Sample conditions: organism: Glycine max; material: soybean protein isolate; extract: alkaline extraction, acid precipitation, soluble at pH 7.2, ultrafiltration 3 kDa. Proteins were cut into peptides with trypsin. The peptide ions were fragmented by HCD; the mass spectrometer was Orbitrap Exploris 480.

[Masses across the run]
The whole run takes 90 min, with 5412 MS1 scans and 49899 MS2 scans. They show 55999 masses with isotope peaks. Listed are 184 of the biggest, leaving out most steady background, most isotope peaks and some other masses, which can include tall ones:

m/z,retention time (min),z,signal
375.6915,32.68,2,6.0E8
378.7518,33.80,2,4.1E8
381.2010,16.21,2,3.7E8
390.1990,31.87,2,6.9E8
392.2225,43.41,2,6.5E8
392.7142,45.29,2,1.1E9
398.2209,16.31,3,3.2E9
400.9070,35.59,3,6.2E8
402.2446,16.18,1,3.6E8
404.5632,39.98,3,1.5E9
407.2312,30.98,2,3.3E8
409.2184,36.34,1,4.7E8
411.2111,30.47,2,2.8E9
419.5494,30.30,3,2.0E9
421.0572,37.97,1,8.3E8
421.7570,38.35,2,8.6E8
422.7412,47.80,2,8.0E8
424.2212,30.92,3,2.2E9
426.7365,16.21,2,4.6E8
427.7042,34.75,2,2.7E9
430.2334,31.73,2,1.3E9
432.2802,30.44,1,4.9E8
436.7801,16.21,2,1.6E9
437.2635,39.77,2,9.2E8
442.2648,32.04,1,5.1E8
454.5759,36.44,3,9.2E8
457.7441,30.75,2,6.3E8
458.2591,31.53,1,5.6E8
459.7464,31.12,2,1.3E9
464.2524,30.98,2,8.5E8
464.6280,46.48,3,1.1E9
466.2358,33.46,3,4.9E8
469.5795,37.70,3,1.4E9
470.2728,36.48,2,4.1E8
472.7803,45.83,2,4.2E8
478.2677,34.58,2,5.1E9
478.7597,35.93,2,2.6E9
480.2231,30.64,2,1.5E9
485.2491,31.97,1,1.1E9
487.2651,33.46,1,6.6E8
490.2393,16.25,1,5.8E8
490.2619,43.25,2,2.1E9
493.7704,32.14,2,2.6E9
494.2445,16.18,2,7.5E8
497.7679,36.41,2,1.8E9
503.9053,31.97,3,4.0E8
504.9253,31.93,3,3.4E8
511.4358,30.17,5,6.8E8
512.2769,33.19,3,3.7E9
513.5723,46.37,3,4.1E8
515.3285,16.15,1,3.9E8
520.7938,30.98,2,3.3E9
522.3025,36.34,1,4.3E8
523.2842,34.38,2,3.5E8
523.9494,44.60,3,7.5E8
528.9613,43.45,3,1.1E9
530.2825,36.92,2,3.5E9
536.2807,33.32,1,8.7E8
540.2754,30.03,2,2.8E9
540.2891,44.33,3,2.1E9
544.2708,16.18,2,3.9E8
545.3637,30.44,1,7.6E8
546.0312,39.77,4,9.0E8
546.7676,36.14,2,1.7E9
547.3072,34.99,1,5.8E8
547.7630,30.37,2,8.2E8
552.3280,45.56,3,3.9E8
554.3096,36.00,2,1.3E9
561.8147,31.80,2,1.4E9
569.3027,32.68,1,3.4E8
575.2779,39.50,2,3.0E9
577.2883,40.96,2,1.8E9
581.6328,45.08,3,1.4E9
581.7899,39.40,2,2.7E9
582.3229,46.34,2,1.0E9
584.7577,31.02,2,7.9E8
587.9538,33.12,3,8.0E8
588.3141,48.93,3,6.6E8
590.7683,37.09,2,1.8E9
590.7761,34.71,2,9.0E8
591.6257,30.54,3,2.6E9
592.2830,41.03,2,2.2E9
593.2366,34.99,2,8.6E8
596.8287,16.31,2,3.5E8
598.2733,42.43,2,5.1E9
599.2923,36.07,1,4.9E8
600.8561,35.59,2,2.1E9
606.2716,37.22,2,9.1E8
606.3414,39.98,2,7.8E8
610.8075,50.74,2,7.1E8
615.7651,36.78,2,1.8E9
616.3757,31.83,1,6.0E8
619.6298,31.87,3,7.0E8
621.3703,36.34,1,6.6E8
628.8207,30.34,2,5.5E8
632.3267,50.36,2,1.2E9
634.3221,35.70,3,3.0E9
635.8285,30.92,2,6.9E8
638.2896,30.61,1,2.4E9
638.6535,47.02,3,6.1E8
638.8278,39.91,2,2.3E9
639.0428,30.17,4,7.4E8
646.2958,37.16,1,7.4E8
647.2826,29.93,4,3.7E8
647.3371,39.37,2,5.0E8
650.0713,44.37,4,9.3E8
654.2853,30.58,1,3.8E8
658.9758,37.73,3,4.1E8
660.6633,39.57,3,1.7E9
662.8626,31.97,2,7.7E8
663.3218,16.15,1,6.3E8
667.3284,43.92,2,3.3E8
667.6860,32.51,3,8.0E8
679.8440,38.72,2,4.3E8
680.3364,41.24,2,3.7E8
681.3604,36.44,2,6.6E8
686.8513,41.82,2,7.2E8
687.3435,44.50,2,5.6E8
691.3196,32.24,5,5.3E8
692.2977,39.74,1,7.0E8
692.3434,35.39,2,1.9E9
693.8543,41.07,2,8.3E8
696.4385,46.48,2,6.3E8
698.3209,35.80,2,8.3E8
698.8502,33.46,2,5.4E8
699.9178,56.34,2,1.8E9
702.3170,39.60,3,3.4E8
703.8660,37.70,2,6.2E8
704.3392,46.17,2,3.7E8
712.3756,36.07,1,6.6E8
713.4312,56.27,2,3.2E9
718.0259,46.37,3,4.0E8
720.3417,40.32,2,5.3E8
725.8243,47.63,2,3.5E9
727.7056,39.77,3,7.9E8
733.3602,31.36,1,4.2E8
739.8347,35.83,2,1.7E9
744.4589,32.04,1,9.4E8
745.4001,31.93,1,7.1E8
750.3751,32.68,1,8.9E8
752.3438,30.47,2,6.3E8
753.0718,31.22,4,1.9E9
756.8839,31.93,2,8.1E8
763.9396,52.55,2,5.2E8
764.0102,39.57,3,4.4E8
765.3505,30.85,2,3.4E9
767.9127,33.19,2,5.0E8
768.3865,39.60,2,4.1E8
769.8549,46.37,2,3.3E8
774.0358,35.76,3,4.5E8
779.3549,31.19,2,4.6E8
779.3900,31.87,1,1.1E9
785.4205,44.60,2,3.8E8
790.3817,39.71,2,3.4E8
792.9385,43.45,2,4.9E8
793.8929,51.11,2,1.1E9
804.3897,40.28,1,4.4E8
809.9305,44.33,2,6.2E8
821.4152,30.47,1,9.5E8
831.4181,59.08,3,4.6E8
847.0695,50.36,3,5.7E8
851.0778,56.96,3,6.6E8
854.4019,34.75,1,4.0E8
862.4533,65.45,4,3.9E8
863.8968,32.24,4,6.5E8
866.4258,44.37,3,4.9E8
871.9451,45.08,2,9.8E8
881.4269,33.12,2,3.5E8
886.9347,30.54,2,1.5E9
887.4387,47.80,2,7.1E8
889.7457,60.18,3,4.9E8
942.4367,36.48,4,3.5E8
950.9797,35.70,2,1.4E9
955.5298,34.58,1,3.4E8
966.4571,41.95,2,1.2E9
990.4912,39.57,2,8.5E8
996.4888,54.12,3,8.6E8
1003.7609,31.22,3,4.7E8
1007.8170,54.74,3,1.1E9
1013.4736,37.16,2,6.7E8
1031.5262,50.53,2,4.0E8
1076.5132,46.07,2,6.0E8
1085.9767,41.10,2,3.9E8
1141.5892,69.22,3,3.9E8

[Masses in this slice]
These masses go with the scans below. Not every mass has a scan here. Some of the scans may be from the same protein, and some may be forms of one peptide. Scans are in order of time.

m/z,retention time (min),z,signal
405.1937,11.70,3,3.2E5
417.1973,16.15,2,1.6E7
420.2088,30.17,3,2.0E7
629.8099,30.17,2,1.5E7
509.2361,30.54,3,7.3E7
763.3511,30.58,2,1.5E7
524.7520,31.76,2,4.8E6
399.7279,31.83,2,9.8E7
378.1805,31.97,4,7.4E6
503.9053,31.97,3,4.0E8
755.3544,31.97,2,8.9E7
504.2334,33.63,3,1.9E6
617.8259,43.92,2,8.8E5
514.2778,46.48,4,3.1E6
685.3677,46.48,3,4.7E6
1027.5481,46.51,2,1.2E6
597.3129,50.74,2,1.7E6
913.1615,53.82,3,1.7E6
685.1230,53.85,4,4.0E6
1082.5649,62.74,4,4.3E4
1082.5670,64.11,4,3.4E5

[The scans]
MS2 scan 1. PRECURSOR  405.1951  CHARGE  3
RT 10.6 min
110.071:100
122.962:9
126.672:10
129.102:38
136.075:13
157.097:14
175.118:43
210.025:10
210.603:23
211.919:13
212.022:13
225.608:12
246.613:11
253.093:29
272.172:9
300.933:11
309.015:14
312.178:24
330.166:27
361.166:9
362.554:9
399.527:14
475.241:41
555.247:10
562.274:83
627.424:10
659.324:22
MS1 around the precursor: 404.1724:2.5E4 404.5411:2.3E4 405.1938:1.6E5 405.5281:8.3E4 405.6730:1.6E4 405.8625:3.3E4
Match: HDKSSPSYHR
Chance of being right: 0.99
Competing matches: none found
Source protein: Sucrose-binding protein (SBP, Q04672)
Fragment matches: 110.07 Imm-H | 562.27 y4 | 175.12 y1 | 475.24 y3 | 253.09 b2 | 330.17 y5++ | 312.18 y2 | 659.32 y5 | 136.08 Imm-Y | 225.61 b4-H2O++ | 555.25 b5 | 361.17 b7-H2O++

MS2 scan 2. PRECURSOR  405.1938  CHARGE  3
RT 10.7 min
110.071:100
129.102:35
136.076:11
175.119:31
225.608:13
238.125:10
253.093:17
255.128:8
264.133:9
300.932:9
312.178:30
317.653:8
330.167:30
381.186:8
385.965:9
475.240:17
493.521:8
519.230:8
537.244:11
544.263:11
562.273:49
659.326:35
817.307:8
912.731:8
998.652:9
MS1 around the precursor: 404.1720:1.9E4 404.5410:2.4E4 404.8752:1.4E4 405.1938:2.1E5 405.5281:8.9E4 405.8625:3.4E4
The same precursor as scan 1 and at about the same time. Recurring here: that scan's b2, y1, y2, y3, y4, y5 and y5++.
Match: HDKSSPSYHR
Chance of being right: 0.99
Competing matches: none found
Source protein: Sucrose-binding protein (SBP, Q04672)
Fragment matches: 110.07 Imm-H | 562.27 y4 | 659.33 y5 | 175.12 y1 | 330.17 y5++ | 312.18 y2 | 253.09 b2 | 475.24 y3 | 225.61 b4-H2O++ | 544.26 y4-H2O | 537.24 b5-H2O | 136.08 Imm-Y | 238.13 y3++ | 381.19 b3 | 317.65 b6-H2O++

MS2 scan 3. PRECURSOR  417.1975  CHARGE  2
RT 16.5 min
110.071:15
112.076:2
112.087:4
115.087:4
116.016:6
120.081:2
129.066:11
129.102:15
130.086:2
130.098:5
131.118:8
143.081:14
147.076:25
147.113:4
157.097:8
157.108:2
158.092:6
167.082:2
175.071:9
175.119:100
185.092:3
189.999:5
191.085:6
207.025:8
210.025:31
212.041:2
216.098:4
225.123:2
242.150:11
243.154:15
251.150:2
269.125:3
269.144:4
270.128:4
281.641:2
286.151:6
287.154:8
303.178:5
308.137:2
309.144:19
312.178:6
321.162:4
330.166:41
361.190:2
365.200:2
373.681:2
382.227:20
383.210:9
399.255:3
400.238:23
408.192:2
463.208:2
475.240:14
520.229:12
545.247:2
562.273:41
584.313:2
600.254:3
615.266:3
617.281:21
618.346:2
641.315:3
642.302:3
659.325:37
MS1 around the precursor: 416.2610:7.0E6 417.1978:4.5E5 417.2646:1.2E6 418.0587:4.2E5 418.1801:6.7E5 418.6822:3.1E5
Against scan 2, the neutral mass is about 380.18 Da lighter. Recurring here: that scan's y1, y2, y3, y4, y5 and y5++.
Match: SSPSYHR
Chance of being right: 0.95
Competing matches: none found
Source protein: Sucrose-binding protein (SBP, Q04672)
Fragment matches: 175.12 y1 | 562.27 y4 | 330.17 y5++ | 659.33 y5 | 147.08 a2 | 110.07 Imm-H | 475.24 y3 | 175.07 b2 | 157.10 int(SP-CO) | 158.09 y1-NH3 | 312.18 y2 | 112.09 Imm-R-NH3 | 321.16 y5-H2O++ | 641.32 y5-H2O | 642.30 y5-NH3 | 185.09 int(SP) | 281.64 y4++ | 167.08 int(SP-H2O) | 157.11 y1-H2O | 408.19 precursor-H2O++ | 545.25 y4-NH3 | 373.68 y6++

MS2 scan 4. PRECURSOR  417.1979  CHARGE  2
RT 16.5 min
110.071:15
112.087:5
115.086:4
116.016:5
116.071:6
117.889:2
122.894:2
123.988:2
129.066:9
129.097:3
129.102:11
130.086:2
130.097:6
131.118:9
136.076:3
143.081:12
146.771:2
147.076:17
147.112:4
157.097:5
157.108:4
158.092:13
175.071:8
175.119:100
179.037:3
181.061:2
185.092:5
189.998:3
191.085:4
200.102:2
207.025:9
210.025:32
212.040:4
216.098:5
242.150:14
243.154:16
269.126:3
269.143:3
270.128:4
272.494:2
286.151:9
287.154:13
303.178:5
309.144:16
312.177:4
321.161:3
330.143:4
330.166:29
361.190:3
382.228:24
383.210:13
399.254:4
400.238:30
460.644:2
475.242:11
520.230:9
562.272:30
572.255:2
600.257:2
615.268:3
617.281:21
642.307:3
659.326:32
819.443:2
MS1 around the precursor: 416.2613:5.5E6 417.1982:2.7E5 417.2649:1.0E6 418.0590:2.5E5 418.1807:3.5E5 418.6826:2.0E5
The same precursor as scan 3 and at about the same time. The peaks in common include that scan's b2, y1, y2, y3, y4, y5 and y5++.
Match: SSPSYHR
Chance of being right: 0.70
Competing matches: none found
Source protein: Sucrose-binding protein (SBP, Q04672), if the peptide is right
Fragment matches: 175.12 y1 | 659.33 y5 | 562.27 y4 | 330.17 y5++ | 147.08 a2 | 110.07 Imm-H | 158.09 y1-NH3 | 475.24 y3 | 175.07 b2 | 157.10 int(SP-CO) | 185.09 int(SP) | 112.09 Imm-R-NH3 | 330.14 b6++ | 312.18 y2 | 157.11 y1-H2O | 321.16 y5-H2O++ | 136.08 Imm-Y

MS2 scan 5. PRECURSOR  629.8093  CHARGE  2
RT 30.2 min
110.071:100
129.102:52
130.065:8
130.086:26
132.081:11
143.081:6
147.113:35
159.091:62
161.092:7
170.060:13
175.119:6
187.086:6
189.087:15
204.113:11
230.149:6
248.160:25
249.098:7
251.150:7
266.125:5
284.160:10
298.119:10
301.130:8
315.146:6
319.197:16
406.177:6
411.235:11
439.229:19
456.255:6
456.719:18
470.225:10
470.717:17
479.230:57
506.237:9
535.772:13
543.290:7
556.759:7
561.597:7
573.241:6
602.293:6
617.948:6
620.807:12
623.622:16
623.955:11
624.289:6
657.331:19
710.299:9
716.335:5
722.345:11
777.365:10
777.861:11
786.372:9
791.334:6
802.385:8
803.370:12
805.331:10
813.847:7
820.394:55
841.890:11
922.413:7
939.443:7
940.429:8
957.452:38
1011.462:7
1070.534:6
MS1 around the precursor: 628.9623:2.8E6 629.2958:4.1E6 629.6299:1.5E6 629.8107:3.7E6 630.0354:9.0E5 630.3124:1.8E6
Match: STIHYNSHATK
Chance of being right: 0.99
Competing matches: none found
Source protein: Sucrose-binding protein (SBP, Q04672)
Fragment matches: 110.07 Imm-H | 479.23 y8++ | 820.39 y7 | 129.10 y1-H2O | 957.45 y8 | 147.11 y1 | 130.09 y1-NH3 | 248.16 y2 | 439.23 b4 | 657.33 y6 | 470.72 b8++ | 319.20 y3 | 189.09 b2 | 535.77 y9++ | 803.37 b7 | 620.81 precursor-H2O++ | 411.24 a4 | 470.23 y8-H2O++ | 284.16 b3-H2O | 506.24 b9++ | 802.39 y7-H2O | 940.43 b8 | 301.13 int(HY) | 556.76 b10++ | 161.09 a2 | 251.15 int(IH) | 543.29 y5 | 1011.46 b9 | 939.44 y8-H2O | 922.41 b8-H2O | 1070.53 y9 | 456.26 y4 | 230.15 y2-H2O | 602.29 b5 | 716.34 b6

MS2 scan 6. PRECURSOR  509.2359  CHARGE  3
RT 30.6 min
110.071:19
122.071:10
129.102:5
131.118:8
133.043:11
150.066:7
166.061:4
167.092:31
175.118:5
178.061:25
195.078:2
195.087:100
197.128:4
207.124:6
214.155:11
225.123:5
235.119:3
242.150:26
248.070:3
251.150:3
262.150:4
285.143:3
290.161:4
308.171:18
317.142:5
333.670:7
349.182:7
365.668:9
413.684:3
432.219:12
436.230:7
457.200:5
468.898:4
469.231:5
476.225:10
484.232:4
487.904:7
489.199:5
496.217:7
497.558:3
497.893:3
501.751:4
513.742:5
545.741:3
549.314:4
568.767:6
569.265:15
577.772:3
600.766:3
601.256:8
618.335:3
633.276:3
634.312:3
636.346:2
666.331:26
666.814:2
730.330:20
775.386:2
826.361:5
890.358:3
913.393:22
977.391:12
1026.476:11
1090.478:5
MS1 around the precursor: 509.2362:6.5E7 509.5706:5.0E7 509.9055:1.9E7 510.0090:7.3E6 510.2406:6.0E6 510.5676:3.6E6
Match: GHLQISC[Carbamidomethyl]PHM[Oxidation]SSR
Chance of being right: 0.99
Competing matches: none found
Source protein: Sucrose-binding protein (SBP, Q04672)
Fragment matches: 195.09 b2 | 167.09 a2 | 666.33 y6-CH4SO | 242.15 int(LQ) | 913.39 y8-CH4SO | 730.33 y6 | 110.07 Imm-H | 308.17 b3 | 432.22 y4-CH4SO | 977.39 y8 | 1026.48 y9-CH4SO | 133.04 Imm-C(cam) | 214.16 int(LQ-CO) | 365.67 y6++ | 601.26 y10-NH3++ | 349.18 y3 | 487.90 precursor-CH4SO+++ | 436.23 b4 | 496.22 y4 | 333.67 y6-CH4SO++ | 207.12 int(PH-CO) | 513.74 y9-CH4SO++ | 1090.48 y9 | 489.20 y8++ | 826.36 y7-CH4SO | 317.14 y5++ | 175.12 y1 | 457.20 y8-CH4SO++ | 262.15 y2 | 549.31 b5 | 290.16 b3-H2O | 600.77 y10-H2O++ | 545.74 y9++ | 890.36 y7 | 251.15 int(HL) | 633.28 y5 | 285.14 y5-CH4SO++ | 618.34 b6-H2O | 248.07 int(SC[Carbamidomethyl]) | 235.12 int(PH) | 636.35 b6

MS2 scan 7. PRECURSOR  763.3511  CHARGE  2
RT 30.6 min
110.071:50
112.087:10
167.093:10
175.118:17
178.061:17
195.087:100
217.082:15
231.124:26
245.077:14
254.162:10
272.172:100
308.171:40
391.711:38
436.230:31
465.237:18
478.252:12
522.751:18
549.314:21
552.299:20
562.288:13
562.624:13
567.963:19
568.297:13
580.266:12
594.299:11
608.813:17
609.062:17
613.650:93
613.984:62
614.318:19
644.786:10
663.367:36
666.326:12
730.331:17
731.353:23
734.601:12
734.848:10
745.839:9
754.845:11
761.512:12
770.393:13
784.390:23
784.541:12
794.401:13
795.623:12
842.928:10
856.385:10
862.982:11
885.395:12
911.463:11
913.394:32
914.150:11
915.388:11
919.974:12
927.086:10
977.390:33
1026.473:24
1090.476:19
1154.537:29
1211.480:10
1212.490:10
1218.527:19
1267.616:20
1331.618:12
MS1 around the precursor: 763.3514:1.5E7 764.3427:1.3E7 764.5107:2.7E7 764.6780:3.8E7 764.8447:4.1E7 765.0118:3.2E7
The same neutral mass as scan 6, at another charge and at about the same time. The peaks in common include scan 6's b2, b3, b4, b5, y1, y6, y8 and y9.
Match: GHLQISC[Carbamidomethyl]PHM[Oxidation]SSR
Chance of being right: 0.99
Competing matches: none found
Source protein: Sucrose-binding protein (SBP, Q04672)
Fragment matches: 195.09 b2 | 110.07 Imm-H | 308.17 b3 | 977.39 y8 | 913.39 y8-CH4SO | 436.23 b4 | 1154.54 y10-CH4SO | 1026.47 y9-CH4SO | 731.35 precursor-CH4SO++ | 549.31 b5 | 1267.62 y11-CH4SO | 1218.53 y10 | 1090.48 y9 | 730.33 y6 | 175.12 y1 | 666.33 y6-CH4SO | 1331.62 y11 | 754.85 precursor-NH3++ | 734.85 y12++ | 112.09 Imm-R-NH3 | 167.09 a2

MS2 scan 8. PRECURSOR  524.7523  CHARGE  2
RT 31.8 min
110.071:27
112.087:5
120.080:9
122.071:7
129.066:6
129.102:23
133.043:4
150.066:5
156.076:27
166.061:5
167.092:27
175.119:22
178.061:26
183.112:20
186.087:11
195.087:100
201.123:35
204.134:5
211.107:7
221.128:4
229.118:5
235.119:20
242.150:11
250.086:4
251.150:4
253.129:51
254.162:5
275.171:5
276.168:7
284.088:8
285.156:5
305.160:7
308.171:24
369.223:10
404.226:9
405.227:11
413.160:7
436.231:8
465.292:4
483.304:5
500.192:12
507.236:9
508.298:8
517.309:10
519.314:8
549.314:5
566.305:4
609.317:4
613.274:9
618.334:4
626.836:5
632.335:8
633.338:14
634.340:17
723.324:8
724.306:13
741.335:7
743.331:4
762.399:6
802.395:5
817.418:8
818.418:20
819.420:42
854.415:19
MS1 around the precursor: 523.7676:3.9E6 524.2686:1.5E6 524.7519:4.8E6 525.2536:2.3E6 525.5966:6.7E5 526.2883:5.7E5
Relative to scan 6, the neutral mass is about 477.20 Da lighter. Recurring here: that scan's b2, b3, b4 and b5. Moved by the same mass: scan 6's y5 to 156.08 (y1 here), y6 to 253.13 (y2 here), y7 to 413.16 (y3 here), y8 to 500.19 (y4 here), y9 to 613.27 (y5 here).
Match: GHLQISC[Carbamidomethyl]PH
Chance of being right: 0.99
Competing matches: none found
Source protein: Sucrose-binding protein (SBP, Q04672)
Fragment matches: 195.09 b2 | 253.13 y2 | 201.12 int(IS) | 167.09 a2 | 110.07 Imm-H | 156.08 y1 | 308.17 b3 | 235.12 y2-H2O | 183.11 int(IS-H2O) | 854.42 y7 | 724.31 y6-NH3 | 500.19 y4 | 242.15 int(LQ) | 613.27 y5 | 436.23 b4 | 723.32 y6-H2O | 413.16 y3 | 741.34 y6 | 549.31 b5 | 133.04 Imm-C(cam) | 618.33 b6-H2O | 251.15 int(HL)

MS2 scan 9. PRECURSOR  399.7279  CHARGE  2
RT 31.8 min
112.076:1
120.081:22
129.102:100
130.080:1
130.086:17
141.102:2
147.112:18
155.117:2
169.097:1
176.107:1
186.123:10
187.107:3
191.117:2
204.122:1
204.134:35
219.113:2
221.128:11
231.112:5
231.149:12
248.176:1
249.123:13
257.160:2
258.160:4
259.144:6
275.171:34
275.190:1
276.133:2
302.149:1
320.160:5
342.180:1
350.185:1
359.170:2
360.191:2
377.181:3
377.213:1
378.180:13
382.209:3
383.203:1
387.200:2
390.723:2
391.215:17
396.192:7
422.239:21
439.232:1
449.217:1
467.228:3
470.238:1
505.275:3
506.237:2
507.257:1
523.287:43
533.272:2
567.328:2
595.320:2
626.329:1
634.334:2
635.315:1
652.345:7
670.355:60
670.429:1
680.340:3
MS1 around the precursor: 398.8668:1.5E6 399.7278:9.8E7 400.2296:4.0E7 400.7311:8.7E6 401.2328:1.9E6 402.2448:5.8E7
Match: KFTFAGK
Chance of being right: 0.99
Competing matches: none found
Source protein: Sucrose-binding protein (SBP, Q04672)
Fragment matches: 129.10 y1-H2O | 670.36 y6 | 523.29 y5 | 204.13 y2 | 275.17 y3 | 120.08 Imm-F | 422.24 y4 | 147.11 y1 | 391.22 precursor-NH3++ | 130.09 y1-NH3 | 378.18 int(FTF-H2O) | 249.12 int(FT) | 221.13 int(FT-CO) | 186.12 y2-H2O | 652.35 b6 | 396.19 int(FTF) | 259.14 b2-NH3 | 320.16 int(TFA) | 231.11 int(FT-H2O) | 258.16 b2-H2O | 467.23 int(FTFA) | 187.11 y2-NH3 | 505.28 y5-H2O | 377.18 int(TFAG) | 219.11 int(FA) | 276.13 int(FAG) | 257.16 y3-H2O | 634.33 b6-H2O | 567.33 a5 | 191.12 int(FA-CO) | 360.19 b3-NH3 | 595.32 b5 | 390.72 precursor-H2O++ | 248.18 a2 | 507.26 b4-NH3 | 302.15 int(TFA-H2O) | 635.32 b6-NH3 | 377.21 b3

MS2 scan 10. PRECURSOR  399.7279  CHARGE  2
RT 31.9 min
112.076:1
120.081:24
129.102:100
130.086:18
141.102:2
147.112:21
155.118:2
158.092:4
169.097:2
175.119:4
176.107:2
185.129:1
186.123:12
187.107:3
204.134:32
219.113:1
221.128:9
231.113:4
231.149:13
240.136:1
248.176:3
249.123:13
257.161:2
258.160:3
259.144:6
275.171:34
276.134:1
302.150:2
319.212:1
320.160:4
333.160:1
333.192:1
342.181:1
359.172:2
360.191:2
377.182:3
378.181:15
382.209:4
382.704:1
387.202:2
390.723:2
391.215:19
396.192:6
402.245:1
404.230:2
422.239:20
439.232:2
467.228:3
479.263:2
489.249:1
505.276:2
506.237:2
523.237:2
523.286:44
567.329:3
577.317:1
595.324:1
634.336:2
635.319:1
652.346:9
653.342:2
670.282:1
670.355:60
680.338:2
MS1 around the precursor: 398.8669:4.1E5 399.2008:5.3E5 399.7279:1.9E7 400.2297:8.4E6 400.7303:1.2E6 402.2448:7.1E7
Same precursor as scan 9 and at about the same time. The peaks in common include scan 9's b5, b6, y1, y2, y3, y4, y5 and y6.
Match: KFTFAGK
Chance of being right: 0.99
Competing matches: none found
Source protein: Sucrose-binding protein (SBP, Q04672)
Fragment matches: 129.10 y1-H2O | 670.36 y6 | 523.29 y5 | 275.17 y3 | 204.13 y2 | 120.08 Imm-F | 147.11 y1 | 422.24 y4 | 391.22 precursor-NH3++ | 130.09 y1-NH3 | 378.18 int(FTF-H2O) | 249.12 int(FT) | 186.12 y2-H2O | 652.35 b6 | 221.13 int(FT-CO) | 396.19 int(FTF) | 259.14 b2-NH3 | 320.16 int(TFA) | 231.11 int(FT-H2O) | 377.18 int(TFAG) | 248.18 a2 | 258.16 b2-H2O | 187.11 y2-NH3 | 467.23 int(FTFA) | 567.33 a5 | 505.28 y5-H2O | 404.23 y4-H2O | 390.72 precursor-H2O++ | 257.16 y3-H2O | 302.15 int(TFA-H2O) | 634.34 b6-H2O | 360.19 b3-NH3 | 219.11 int(FA) | 635.32 b6-NH3 | 595.32 b5 | 577.32 b5-H2O | 276.13 int(FAG)

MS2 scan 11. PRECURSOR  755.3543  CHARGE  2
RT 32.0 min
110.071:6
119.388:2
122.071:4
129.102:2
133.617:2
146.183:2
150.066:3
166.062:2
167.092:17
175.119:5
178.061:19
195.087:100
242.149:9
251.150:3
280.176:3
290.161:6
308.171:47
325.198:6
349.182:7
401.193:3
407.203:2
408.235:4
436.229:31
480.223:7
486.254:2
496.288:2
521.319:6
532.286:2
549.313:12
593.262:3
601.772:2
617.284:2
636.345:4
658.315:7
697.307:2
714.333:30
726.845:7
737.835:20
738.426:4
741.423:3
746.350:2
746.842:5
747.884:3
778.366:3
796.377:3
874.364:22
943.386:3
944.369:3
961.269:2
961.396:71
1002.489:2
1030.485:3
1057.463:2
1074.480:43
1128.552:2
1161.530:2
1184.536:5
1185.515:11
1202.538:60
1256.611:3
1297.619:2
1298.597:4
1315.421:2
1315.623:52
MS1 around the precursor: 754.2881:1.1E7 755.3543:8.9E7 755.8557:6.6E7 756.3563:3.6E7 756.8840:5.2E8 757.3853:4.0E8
Relative to scan 6, this peptide measures about 15.99 Da lighter. Recurring here: scan 6's b2, b3, b4, b5, b6, y1 and y3. Moved by the same mass: that scan's y4 to 480.22, y5 to 617.28, y6 to 714.33, y7 to 874.36, y8 to 961.40.
Match: GHLQISC[Carbamidomethyl]PHMSSR
Chance of being right: 0.99
Competing matches: none found
Source protein: Sucrose-binding protein (SBP, Q04672)
Fragment matches: 195.09 b2 | 961.40 y8 | 1202.54 y10 | 1315.62 y11 | 308.17 b3 | 1074.48 y9 | 436.23 b4 | 714.33 y6 | 874.36 y7 | 167.09 a2 | 549.31 b5 | 1185.52 y10-NH3 | 242.15 int(LQ) | 658.32 y11++ | 349.18 y3 | 726.85 y12++ | 480.22 y4 | 521.32 a5 | 290.16 b3-H2O | 110.07 Imm-H | 175.12 y1 | 746.84 precursor-NH3++ | 1184.54 y10-H2O | 408.24 a4 | 1298.60 y11-NH3 | 636.35 b6 | 593.26 y10-NH3++ | 943.39 y8-H2O | 778.37 b7-H2O | 251.15 int(HL) | 1030.49 b9 | 796.38 b7 | 944.37 y8-NH3 | 280.18 a3 | 697.31 y6-NH3 | 617.28 y5 | 601.77 y10++ | 1297.62 y11-H2O | 532.29 b5-NH3 | 1057.46 y9-NH3 | 1002.49 a9 | 746.35 precursor-H2O++ | 1161.53 b10

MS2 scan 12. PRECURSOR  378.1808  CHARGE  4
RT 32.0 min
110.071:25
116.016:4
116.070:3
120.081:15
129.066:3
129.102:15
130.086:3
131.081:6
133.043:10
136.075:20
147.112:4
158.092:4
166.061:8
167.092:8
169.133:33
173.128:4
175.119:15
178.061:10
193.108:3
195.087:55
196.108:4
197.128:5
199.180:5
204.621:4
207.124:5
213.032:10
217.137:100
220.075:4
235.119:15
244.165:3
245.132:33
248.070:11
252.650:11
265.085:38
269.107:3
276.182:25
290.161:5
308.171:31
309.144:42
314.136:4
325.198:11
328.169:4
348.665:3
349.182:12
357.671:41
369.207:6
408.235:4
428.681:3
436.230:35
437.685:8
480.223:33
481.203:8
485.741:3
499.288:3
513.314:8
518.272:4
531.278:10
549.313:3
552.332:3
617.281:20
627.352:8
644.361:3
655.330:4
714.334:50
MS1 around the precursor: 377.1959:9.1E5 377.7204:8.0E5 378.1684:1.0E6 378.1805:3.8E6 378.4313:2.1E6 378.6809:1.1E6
Same neutral mass as scan 11, in a different charge state and at about the same time. Recurring here: that scan's b3, b4, b5, y1, y3, y4, y5 and y6.
Match: GHLQISC[Carbamidomethyl]PHMSSR
Chance of being right: 0.99
Competing matches: none found
Source protein: Sucrose-binding protein (SBP, Q04672)
Fragment matches: 195.09 b2 | 714.33 y6 | 309.14 y5++ | 357.67 y6++ | 436.23 b4 | 480.22 y4 | 308.17 b3 | 110.07 Imm-H | 617.28 y5 | 235.12 int(PH) | 175.12 y1 | 349.18 y3 | 248.07 int(SC[Carbamidomethyl]) | 133.04 Imm-C(cam) | 481.20 y8++ | 167.09 a2 | 437.69 y7++ | 207.12 int(PH-CO) | 290.16 b3-H2O | 158.09 y1-NH3 | 220.08 int(SC[Carbamidomethyl]-CO) | 408.24 a4 | 348.67 y6-H2O++ | 428.68 y7-H2O++ | 269.11 int(HM) | 549.31 b5

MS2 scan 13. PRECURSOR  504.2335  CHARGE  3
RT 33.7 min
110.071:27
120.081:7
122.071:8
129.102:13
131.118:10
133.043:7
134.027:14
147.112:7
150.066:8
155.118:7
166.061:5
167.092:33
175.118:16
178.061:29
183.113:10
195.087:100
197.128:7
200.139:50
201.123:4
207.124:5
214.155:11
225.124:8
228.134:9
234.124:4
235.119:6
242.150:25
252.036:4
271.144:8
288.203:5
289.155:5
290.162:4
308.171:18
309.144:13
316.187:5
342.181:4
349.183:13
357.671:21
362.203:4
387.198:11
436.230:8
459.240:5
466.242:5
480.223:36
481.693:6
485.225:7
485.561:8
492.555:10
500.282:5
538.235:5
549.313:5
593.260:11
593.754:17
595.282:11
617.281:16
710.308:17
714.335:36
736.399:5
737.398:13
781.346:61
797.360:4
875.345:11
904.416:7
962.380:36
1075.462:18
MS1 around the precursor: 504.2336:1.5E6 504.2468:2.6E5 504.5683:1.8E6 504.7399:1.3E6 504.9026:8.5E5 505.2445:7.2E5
Match: unknown

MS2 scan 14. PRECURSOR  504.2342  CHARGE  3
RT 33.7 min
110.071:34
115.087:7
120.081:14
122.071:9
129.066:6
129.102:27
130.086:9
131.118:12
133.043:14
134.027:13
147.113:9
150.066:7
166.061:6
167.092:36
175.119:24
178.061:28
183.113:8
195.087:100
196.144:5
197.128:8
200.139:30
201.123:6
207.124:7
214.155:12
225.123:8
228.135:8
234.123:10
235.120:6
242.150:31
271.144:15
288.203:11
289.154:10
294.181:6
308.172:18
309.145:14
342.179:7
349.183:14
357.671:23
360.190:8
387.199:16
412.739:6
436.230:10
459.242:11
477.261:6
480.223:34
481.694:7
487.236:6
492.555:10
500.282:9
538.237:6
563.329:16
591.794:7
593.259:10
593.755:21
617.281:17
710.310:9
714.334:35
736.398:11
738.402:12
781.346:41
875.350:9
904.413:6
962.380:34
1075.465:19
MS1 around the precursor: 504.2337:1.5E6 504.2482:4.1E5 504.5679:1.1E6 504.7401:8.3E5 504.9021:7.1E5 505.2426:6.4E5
Match: unidentified

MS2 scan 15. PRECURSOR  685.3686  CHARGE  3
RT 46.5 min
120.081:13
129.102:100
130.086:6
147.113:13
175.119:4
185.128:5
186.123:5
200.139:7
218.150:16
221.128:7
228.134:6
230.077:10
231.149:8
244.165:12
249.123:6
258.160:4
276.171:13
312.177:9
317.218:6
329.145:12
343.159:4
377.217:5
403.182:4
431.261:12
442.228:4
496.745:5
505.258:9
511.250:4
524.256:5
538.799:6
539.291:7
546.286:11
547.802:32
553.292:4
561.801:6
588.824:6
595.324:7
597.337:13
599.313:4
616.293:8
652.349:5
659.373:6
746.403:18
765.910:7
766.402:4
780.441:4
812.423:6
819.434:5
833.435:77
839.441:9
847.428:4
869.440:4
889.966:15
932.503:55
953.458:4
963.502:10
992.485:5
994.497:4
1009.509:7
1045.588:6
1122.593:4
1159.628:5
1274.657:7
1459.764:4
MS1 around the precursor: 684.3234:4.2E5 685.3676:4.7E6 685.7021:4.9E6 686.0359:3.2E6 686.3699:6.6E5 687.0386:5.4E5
Relative to scan 9, the neutral mass is about 1255.64 Da heavier. Shared peaks include that scan's b3, b5, b6 and y1. Shifted by that mass: that scan's y2 to 1459.76 (y14 here).
Match: KFTFAGKDNIVSSLDNVAK
Chance of being right: 0.99
Competing matches: none found
Source protein: Sucrose-binding protein (SBP, Q04672)
Fragment matches: 129.10 y1-H2O | 833.44 y8 | 932.50 y9 | 746.40 y7 | 218.15 y2 | 889.97 y17++ | 276.17 b2 | 147.11 y1 | 120.08 Imm-F | 431.26 y4 | 329.15 int(DNV) | 546.29 y5 | 230.08 int(DN) | 963.50 y18++ | 505.26 b9++ | 839.44 y16++ | 1009.51 b9 | 595.32 b5 | 1274.66 y12 | 200.14 y2-H2O | 221.13 int(FT-CO) | 765.91 y15++ | 249.12 int(FT) | 130.09 y1-NH3 | 659.37 y6 | 561.80 b10++ | 1045.59 y10 | 812.42 b15++ | 228.13 int(NI) | 317.22 y3 | 377.22 b3 | 496.75 b9-NH3++ | 186.12 int(GK) | 1159.63 y11 | 992.49 b9-NH3 | 652.35 b6 | 258.16 b2-H2O | 442.23 int(DNIV) | 780.44 b7 | 553.29 b10-NH3++ | 343.16 int(DNI) | 1122.59 b10 | 869.44 b16++ | 1459.76 y14 | 403.18 int(SSLD)

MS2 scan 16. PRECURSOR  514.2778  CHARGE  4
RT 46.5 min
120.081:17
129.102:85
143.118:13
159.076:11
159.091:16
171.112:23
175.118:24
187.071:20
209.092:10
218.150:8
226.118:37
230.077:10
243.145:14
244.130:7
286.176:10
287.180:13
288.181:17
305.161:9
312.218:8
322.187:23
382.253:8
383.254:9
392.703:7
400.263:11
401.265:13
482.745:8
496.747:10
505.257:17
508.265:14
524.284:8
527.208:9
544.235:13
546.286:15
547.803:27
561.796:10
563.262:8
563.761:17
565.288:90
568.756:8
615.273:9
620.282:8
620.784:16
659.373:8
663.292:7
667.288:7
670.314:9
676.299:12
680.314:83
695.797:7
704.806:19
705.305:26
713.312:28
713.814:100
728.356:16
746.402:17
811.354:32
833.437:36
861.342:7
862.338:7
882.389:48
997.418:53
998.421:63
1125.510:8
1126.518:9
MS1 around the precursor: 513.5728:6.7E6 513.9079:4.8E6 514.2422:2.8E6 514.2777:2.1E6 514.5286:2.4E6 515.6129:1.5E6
The same neutral mass as scan 15, in a different charge state and at about the same time. Recurring here: scan 15's b9++, b10++, y2, y5, y6, y7 and y8.
Match: KFTFAGKDNIVSSLDNVAK
Chance of being right: 0.90
Competing matches: none found
Source protein: Sucrose-binding protein (SBP, Q04672)
Fragment matches: 129.10 y1-H2O | 833.44 y8 | 120.08 Imm-F | 746.40 y7 | 505.26 b9++ | 546.29 y5 | 561.80 b10++ | 496.75 b9-NH3++ | 218.15 y2 | 659.37 y6 | 524.28 b4
Probable second peptide in the scan: IGENKDAMDGWFR (3+), giving 171.11 b2 | 175.12 y1 | 322.19 y2 | 508.27 y3 | 565.29 y4 | 680.31 y5 | 728.36 b7 | 811.35 y6 | 882.39 y7 | 997.42 y8 | 1125.51 y9

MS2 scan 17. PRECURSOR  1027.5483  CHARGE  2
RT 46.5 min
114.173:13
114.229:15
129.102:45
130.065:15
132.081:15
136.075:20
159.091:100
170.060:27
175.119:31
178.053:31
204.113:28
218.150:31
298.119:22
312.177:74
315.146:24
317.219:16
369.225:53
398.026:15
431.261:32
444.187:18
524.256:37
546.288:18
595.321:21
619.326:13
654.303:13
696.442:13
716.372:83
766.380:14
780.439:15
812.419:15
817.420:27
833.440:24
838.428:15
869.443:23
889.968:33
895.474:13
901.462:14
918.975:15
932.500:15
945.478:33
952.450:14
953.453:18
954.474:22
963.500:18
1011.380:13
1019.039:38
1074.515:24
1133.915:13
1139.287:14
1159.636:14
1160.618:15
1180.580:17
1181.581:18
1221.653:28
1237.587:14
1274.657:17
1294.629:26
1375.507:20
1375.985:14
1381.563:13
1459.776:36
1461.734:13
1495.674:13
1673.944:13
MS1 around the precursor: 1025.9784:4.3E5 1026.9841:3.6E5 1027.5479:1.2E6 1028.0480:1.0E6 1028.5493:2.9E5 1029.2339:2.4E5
The same neutral mass as scan 16, in a different charge state and at about the same time. Shared peaks include that scan's y2, y5 and y8.
Match: KFTFAGKDNIVSSLDNVAK
Chance of being right: 0.99
Competing matches: none found
Source protein: Sucrose-binding protein (SBP, Q04672)
Fragment matches: 129.10 y1-H2O | 1019.04 precursor-NH3++ | 1459.78 y14 | 889.97 y17++ | 945.48 b18-H2O++ | 431.26 y4 | 218.15 y2 | 1221.65 b11 | 833.44 y8 | 869.44 b16++ | 595.32 b5 | 963.50 y18++ | 546.29 y5 | 1274.66 y12 | 317.22 y3 | 918.98 b17++ | 932.50 y9 | 780.44 b7 | 812.42 b15++ | 1159.64 y11 | 895.47 b8

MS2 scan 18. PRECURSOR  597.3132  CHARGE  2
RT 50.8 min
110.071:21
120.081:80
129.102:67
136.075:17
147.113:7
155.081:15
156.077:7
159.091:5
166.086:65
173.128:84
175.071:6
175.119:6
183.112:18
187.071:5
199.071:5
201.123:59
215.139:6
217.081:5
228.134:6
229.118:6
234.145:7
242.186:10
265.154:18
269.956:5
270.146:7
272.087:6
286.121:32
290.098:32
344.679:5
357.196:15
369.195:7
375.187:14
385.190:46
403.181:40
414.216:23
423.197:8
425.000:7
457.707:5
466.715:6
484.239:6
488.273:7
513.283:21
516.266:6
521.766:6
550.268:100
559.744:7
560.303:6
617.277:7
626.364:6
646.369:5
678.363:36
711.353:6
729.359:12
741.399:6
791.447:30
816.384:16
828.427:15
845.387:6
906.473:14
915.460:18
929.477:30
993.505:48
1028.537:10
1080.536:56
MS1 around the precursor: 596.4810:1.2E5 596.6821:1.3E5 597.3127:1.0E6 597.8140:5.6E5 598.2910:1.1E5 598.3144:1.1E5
Match: ISSDLKPGMVF
Chance of being right: 0.99
Competing matches: none found
Source protein: Sucrose-binding protein (SBP, Q04672)
Fragment matches: 550.27 y5 | 173.13 a2 | 120.08 Imm-F | 166.09 y1 | 201.12 b2 | 1080.54 y10 | 993.51 y9 | 385.19 int(PGMV) | 403.18 b4 | 678.36 y6 | 290.10 int(SSD) | 286.12 int(PGM) | 929.48 b9 | 791.45 y7 | 414.22 int(KPGM) | 183.11 b2-H2O | 265.15 y2 | 155.08 int(PG) | 375.19 a4 | 906.47 y8 | 242.19 int(LK) | 1028.54 b10 | 488.27 a5 | 270.15 b3-H2O | 516.27 b5 | 229.12 int(DL) | 272.09 int(SSD-H2O) | 175.07 int(SS)

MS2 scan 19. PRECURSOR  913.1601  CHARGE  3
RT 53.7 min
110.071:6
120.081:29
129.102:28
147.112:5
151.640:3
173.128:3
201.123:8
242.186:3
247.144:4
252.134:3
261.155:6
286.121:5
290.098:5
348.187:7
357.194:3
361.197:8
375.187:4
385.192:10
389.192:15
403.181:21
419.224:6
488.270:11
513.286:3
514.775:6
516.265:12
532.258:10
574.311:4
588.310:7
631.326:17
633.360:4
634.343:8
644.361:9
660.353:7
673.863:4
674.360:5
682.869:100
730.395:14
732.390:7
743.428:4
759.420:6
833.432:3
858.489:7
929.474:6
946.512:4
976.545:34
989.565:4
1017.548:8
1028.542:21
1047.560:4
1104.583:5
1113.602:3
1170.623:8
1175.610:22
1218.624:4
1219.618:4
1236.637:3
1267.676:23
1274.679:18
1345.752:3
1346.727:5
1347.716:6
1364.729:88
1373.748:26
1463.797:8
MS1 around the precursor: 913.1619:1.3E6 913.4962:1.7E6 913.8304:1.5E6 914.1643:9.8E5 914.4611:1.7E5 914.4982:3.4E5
Against scan 18, this peptide measures about 1543.85 Da heavier. Shared peaks include that scan's b2, b4, b5, b9 and b10.
Match: ISSDLKPGMVFVVPPGHPFVTIASNK
Chance of being right: 0.99
Competing matches: none found
Source protein: Sucrose-binding protein (SBP, Q04672)
Fragment matches: 682.87 y13++ | 1364.73 y13 | 976.55 y9 | 120.08 Imm-F | 129.10 y1-H2O | 1373.75 b13 | 1267.68 y12 | 1175.61 b11 | 1028.54 b10 | 403.18 b4 | 1274.68 b12 | 631.33 int(PGMVFV) | 389.19 int(PPGH) | 516.27 b5 | 488.27 a5 | 532.26 int(PGMVF) | 385.19 int(PGMV) | 644.36 b6 | 634.34 y12++ | 201.12 b2 | 1170.62 y11 | 1463.80 y14 | 588.31 b11++ | 348.19 y3 | 419.22 y4 | 929.47 b9 | 110.07 Imm-H | 514.78 b10++ | 261.16 y2 | 147.11 y1 | 1346.73 y13-H2O | 286.12 int(PGM) | 290.10 int(SSD) | 674.36 y13-NH3++ | 633.36 y6 | 1047.56 y20++ | 673.86 y13-H2O++ | 375.19 a4 | 247.14 int(VF) | 173.13 a2 | 1113.60 y10 | 242.19 int(LK) | 1345.75 a13 | 252.13 int(PPG)

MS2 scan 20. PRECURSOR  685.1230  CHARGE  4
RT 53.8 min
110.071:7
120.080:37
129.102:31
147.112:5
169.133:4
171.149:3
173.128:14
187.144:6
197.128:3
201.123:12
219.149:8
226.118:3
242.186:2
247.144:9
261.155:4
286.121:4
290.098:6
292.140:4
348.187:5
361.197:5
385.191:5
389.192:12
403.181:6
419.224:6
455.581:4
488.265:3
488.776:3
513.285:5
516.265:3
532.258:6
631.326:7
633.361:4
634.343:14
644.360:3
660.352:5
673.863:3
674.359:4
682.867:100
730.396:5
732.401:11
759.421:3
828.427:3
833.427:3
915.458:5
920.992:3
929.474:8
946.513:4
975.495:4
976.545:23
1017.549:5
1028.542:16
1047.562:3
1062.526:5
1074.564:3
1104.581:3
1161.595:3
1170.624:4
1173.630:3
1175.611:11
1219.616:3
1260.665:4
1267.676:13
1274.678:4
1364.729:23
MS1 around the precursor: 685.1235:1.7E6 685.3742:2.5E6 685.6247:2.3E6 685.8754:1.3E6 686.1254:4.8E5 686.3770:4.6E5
The same neutral mass as scan 19, in a different charge state and at about the same time. The peaks in common include that scan's y6, y9, y11, y12, y12++, y13, y13++ and y20++.
Match: ISSDLKPGMVFVVPPGHPFVTIASNK
Chance of being right: 0.99
Competing matches: none found
Source protein: Sucrose-binding protein (SBP, Q04672)
Fragment matches: 682.87 y13++ | 120.08 Imm-F | 129.10 y1-H2O | 1364.73 y13 | 976.55 y9 | 1028.54 b10 | 173.13 a2 | 634.34 y12++ | 1267.68 y12 | 389.19 int(PPGH) | 201.12 b2 | 732.40 y14++ | 1175.61 b11 | 247.14 int(VF) | 929.47 b9 | 219.15 int(VF-CO) | 631.33 int(PGMVFV) | 110.07 Imm-H | 403.18 b4 | 419.22 y4 | 532.26 int(PGMVF) | 290.10 int(SSD) | 348.19 y3 | 385.19 int(PGMV) | 147.11 y1 | 261.16 y2 | 633.36 y6 | 286.12 int(PGM) | 455.58 y13+++ | 674.36 y13-NH3++ | 1170.62 y11 | 1260.67 y24-NH3++ | 169.13 int(VP-CO) | 1274.68 b12 | 292.14 int(PGH) | 516.27 b5 | 673.86 y13-H2O++ | 488.78 y9++ | 644.36 b6 | 1047.56 y20++ | 197.13 int(VP) | 920.99 b18-H2O++ | 242.19 int(LK)

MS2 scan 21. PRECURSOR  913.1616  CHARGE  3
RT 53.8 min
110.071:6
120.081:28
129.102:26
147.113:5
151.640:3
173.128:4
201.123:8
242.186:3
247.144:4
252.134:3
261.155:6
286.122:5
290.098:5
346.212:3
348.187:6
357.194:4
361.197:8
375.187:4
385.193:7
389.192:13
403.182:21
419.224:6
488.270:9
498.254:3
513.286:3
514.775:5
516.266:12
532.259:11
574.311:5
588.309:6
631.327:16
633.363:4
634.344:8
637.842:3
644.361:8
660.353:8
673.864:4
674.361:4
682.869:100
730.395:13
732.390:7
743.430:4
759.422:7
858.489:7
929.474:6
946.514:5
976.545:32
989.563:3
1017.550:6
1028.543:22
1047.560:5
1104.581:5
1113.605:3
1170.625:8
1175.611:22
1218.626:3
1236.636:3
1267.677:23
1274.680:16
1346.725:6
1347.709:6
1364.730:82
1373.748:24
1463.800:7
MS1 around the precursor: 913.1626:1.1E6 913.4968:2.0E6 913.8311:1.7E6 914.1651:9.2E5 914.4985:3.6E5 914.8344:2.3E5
Same neutral mass as scan 20, at another charge and at about the same time. Recurring here: scan 20's y4, y9, y11, y12, y12++, y13, y13++ and y20++.
Match: ISSDLKPGMVFVVPPGHPFVTIASNK
Chance of being right: 0.99
Competing matches: none found
Source protein: Sucrose-binding protein (SBP, Q04672)
Fragment matches: 682.87 y13++ | 1364.73 y13 | 976.55 y9 | 120.08 Imm-F | 129.10 y1-H2O | 1373.75 b13 | 1267.68 y12 | 1175.61 b11 | 1028.54 b10 | 403.18 b4 | 1274.68 b12 | 631.33 int(PGMVFV) | 389.19 int(PPGH) | 516.27 b5 | 532.26 int(PGMVF) | 488.27 a5 | 1170.63 y11 | 634.34 y12++ | 201.12 b2 | 644.36 b6 | 1463.80 y14 | 588.31 b11++ | 110.07 Imm-H | 419.22 y4 | 348.19 y3 | 929.47 b9 | 1347.71 y13-NH3 | 261.16 y2 | 1346.73 y13-H2O | 514.78 b10++ | 147.11 y1 | 290.10 int(SSD) | 1047.56 y20++ | 286.12 int(PGM) | 247.14 int(VF) | 674.36 y13-NH3++ | 673.86 y13-H2O++ | 173.13 a2 | 375.19 a4 | 242.19 int(LK) | 1113.61 y10 | 252.13 int(PPG) | 498.25 b5-H2O | 346.21 int(VFV) | 637.84 b12++

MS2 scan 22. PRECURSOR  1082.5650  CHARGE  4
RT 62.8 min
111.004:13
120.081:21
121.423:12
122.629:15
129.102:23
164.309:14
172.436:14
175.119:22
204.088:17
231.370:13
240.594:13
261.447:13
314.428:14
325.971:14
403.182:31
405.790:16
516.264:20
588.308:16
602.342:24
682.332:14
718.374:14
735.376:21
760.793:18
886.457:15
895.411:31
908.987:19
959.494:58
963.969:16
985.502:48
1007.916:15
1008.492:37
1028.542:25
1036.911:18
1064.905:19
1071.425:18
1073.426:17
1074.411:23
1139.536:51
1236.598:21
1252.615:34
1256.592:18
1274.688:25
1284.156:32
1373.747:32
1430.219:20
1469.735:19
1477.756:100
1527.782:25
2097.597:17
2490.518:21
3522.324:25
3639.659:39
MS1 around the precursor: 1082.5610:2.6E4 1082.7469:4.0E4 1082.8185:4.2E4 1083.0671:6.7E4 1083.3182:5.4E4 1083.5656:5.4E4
Against scan 21, the neutral mass is about 1589.77 Da heavier. The peaks in common include that scan's b4, b5, b10, b12 and b13. Moved by the same mass, divided by the ion's charge: scan 21's y13++ to 1477.76 (y26++ here).
Match: ISSDLKPGMVFVVPPGHPFVTIASNKENLLMIC[Carbamidomethyl]FEVNAR
Chance of being right: 0.90
Competing matches: none found
Source protein: Sucrose-binding protein (SBP, Q04672)
Fragment matches: 1477.76 y26++ | 1139.54 y9 | 985.50 y26+++ | 1008.49 y8 | 1252.62 y10 | 1373.75 b13 | 895.41 y7 | 403.18 b4 | 1274.69 b12 | 1028.54 b10 | 175.12 y1 | 735.38 y6 | 120.08 Imm-F | 516.26 b5 | 588.31 y5

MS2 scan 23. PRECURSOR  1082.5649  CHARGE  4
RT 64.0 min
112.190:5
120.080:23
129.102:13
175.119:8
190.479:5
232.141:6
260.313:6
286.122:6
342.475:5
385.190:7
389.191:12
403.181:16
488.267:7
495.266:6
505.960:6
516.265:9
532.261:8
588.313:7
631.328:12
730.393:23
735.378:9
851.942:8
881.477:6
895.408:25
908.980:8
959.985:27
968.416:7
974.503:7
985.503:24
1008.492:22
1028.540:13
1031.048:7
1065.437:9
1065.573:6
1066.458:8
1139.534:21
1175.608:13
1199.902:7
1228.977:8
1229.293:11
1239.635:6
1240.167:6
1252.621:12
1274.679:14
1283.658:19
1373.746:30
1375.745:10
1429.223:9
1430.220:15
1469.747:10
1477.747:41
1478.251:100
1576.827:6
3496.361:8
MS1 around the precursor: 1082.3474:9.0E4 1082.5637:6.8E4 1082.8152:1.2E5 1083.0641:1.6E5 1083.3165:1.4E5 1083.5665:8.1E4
Same precursor as scan 22. The peaks in common include scan 22's y5, y6, y7, y8, y9, y10, y26++ and y26+++.
Match: ISSDLKPGMVFVVPPGHPFVTIASNKENLLMIC[Carbamidomethyl]FEVNAR
Chance of being right: 0.90
Competing matches: none found
Source protein: Sucrose-binding protein (SBP, Q04672)
Fragment matches: 1478.25 y26++ iso1 | 1477.75 y26++ | 1373.75 b13 | 895.41 y7 | 985.50 y26+++ | 120.08 Imm-F | 1008.49 y8 | 1139.53 y9 | 1283.66 y22++ | 403.18 b4 | 1274.68 b12 | 1028.54 b10 | 1175.61 b11 | 1252.62 y10 | 631.33 int(PGMVFV) | 389.19 int(PPGH) | 516.27 b5 | 735.38 y6 | 1429.22 y25++ | 175.12 y1 | 532.26 int(PGMVF) | 488.27 a5 | 588.31 y5 | 385.19 int(PGMV) | 1576.83 y28++ | 881.48 b17++ | 286.12 int(PGM)

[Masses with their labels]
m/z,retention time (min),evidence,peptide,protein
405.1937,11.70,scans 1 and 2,HDKSSPSYHR,SBP
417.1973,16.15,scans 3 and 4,SSPSYHR,SBP
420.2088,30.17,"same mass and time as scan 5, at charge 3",STIHYNSHATK,SBP
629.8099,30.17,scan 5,STIHYNSHATK,SBP
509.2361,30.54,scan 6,GHLQISC[Carbamidomethyl]PHM[Oxidation]SSR,SBP
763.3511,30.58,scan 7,GHLQISC[Carbamidomethyl]PHM[Oxidation]SSR,SBP
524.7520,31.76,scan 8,GHLQISC[Carbamidomethyl]PH,SBP
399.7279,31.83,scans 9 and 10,KFTFAGK,SBP
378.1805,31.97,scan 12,GHLQISC[Carbamidomethyl]PHMSSR,SBP
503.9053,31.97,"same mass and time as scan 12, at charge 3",GHLQISC[Carbamidomethyl]PHMSSR,SBP
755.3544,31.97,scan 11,GHLQISC[Carbamidomethyl]PHMSSR,SBP
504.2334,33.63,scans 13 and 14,unknown,-
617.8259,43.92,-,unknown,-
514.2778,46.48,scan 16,KFTFAGKDNIVSSLDNVAK,SBP
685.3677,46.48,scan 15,KFTFAGKDNIVSSLDNVAK,SBP
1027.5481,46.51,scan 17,KFTFAGKDNIVSSLDNVAK,SBP
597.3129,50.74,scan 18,ISSDLKPGMVF,SBP
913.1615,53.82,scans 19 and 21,ISSDLKPGMVFVVPPGHPFVTIASNK,SBP
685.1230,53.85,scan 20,ISSDLKPGMVFVVPPGHPFVTIASNK,SBP
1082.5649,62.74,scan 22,ISSDLKPGMVFVVPPGHPFVTIASNKENLLMIC[Carbamidomethyl]FEVNAR,SBP
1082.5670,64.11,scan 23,ISSDLKPGMVFVVPPGHPFVTIASNKENLLMIC[Carbamidomethyl]FEVNAR,SBP

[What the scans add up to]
- Scans 1, 2, 3, 5, 6, 7, 8, 9, 10, 11, 12, 15, 16, 17, 18, 19, 20, 21, 22 and 23: 10 peptides of Sucrose-binding protein (SBP, Q04672). These scans cover residues 359-369, 378-390, 396-444 and 448-466 of its 524 residues. Scan 4 may belong here too.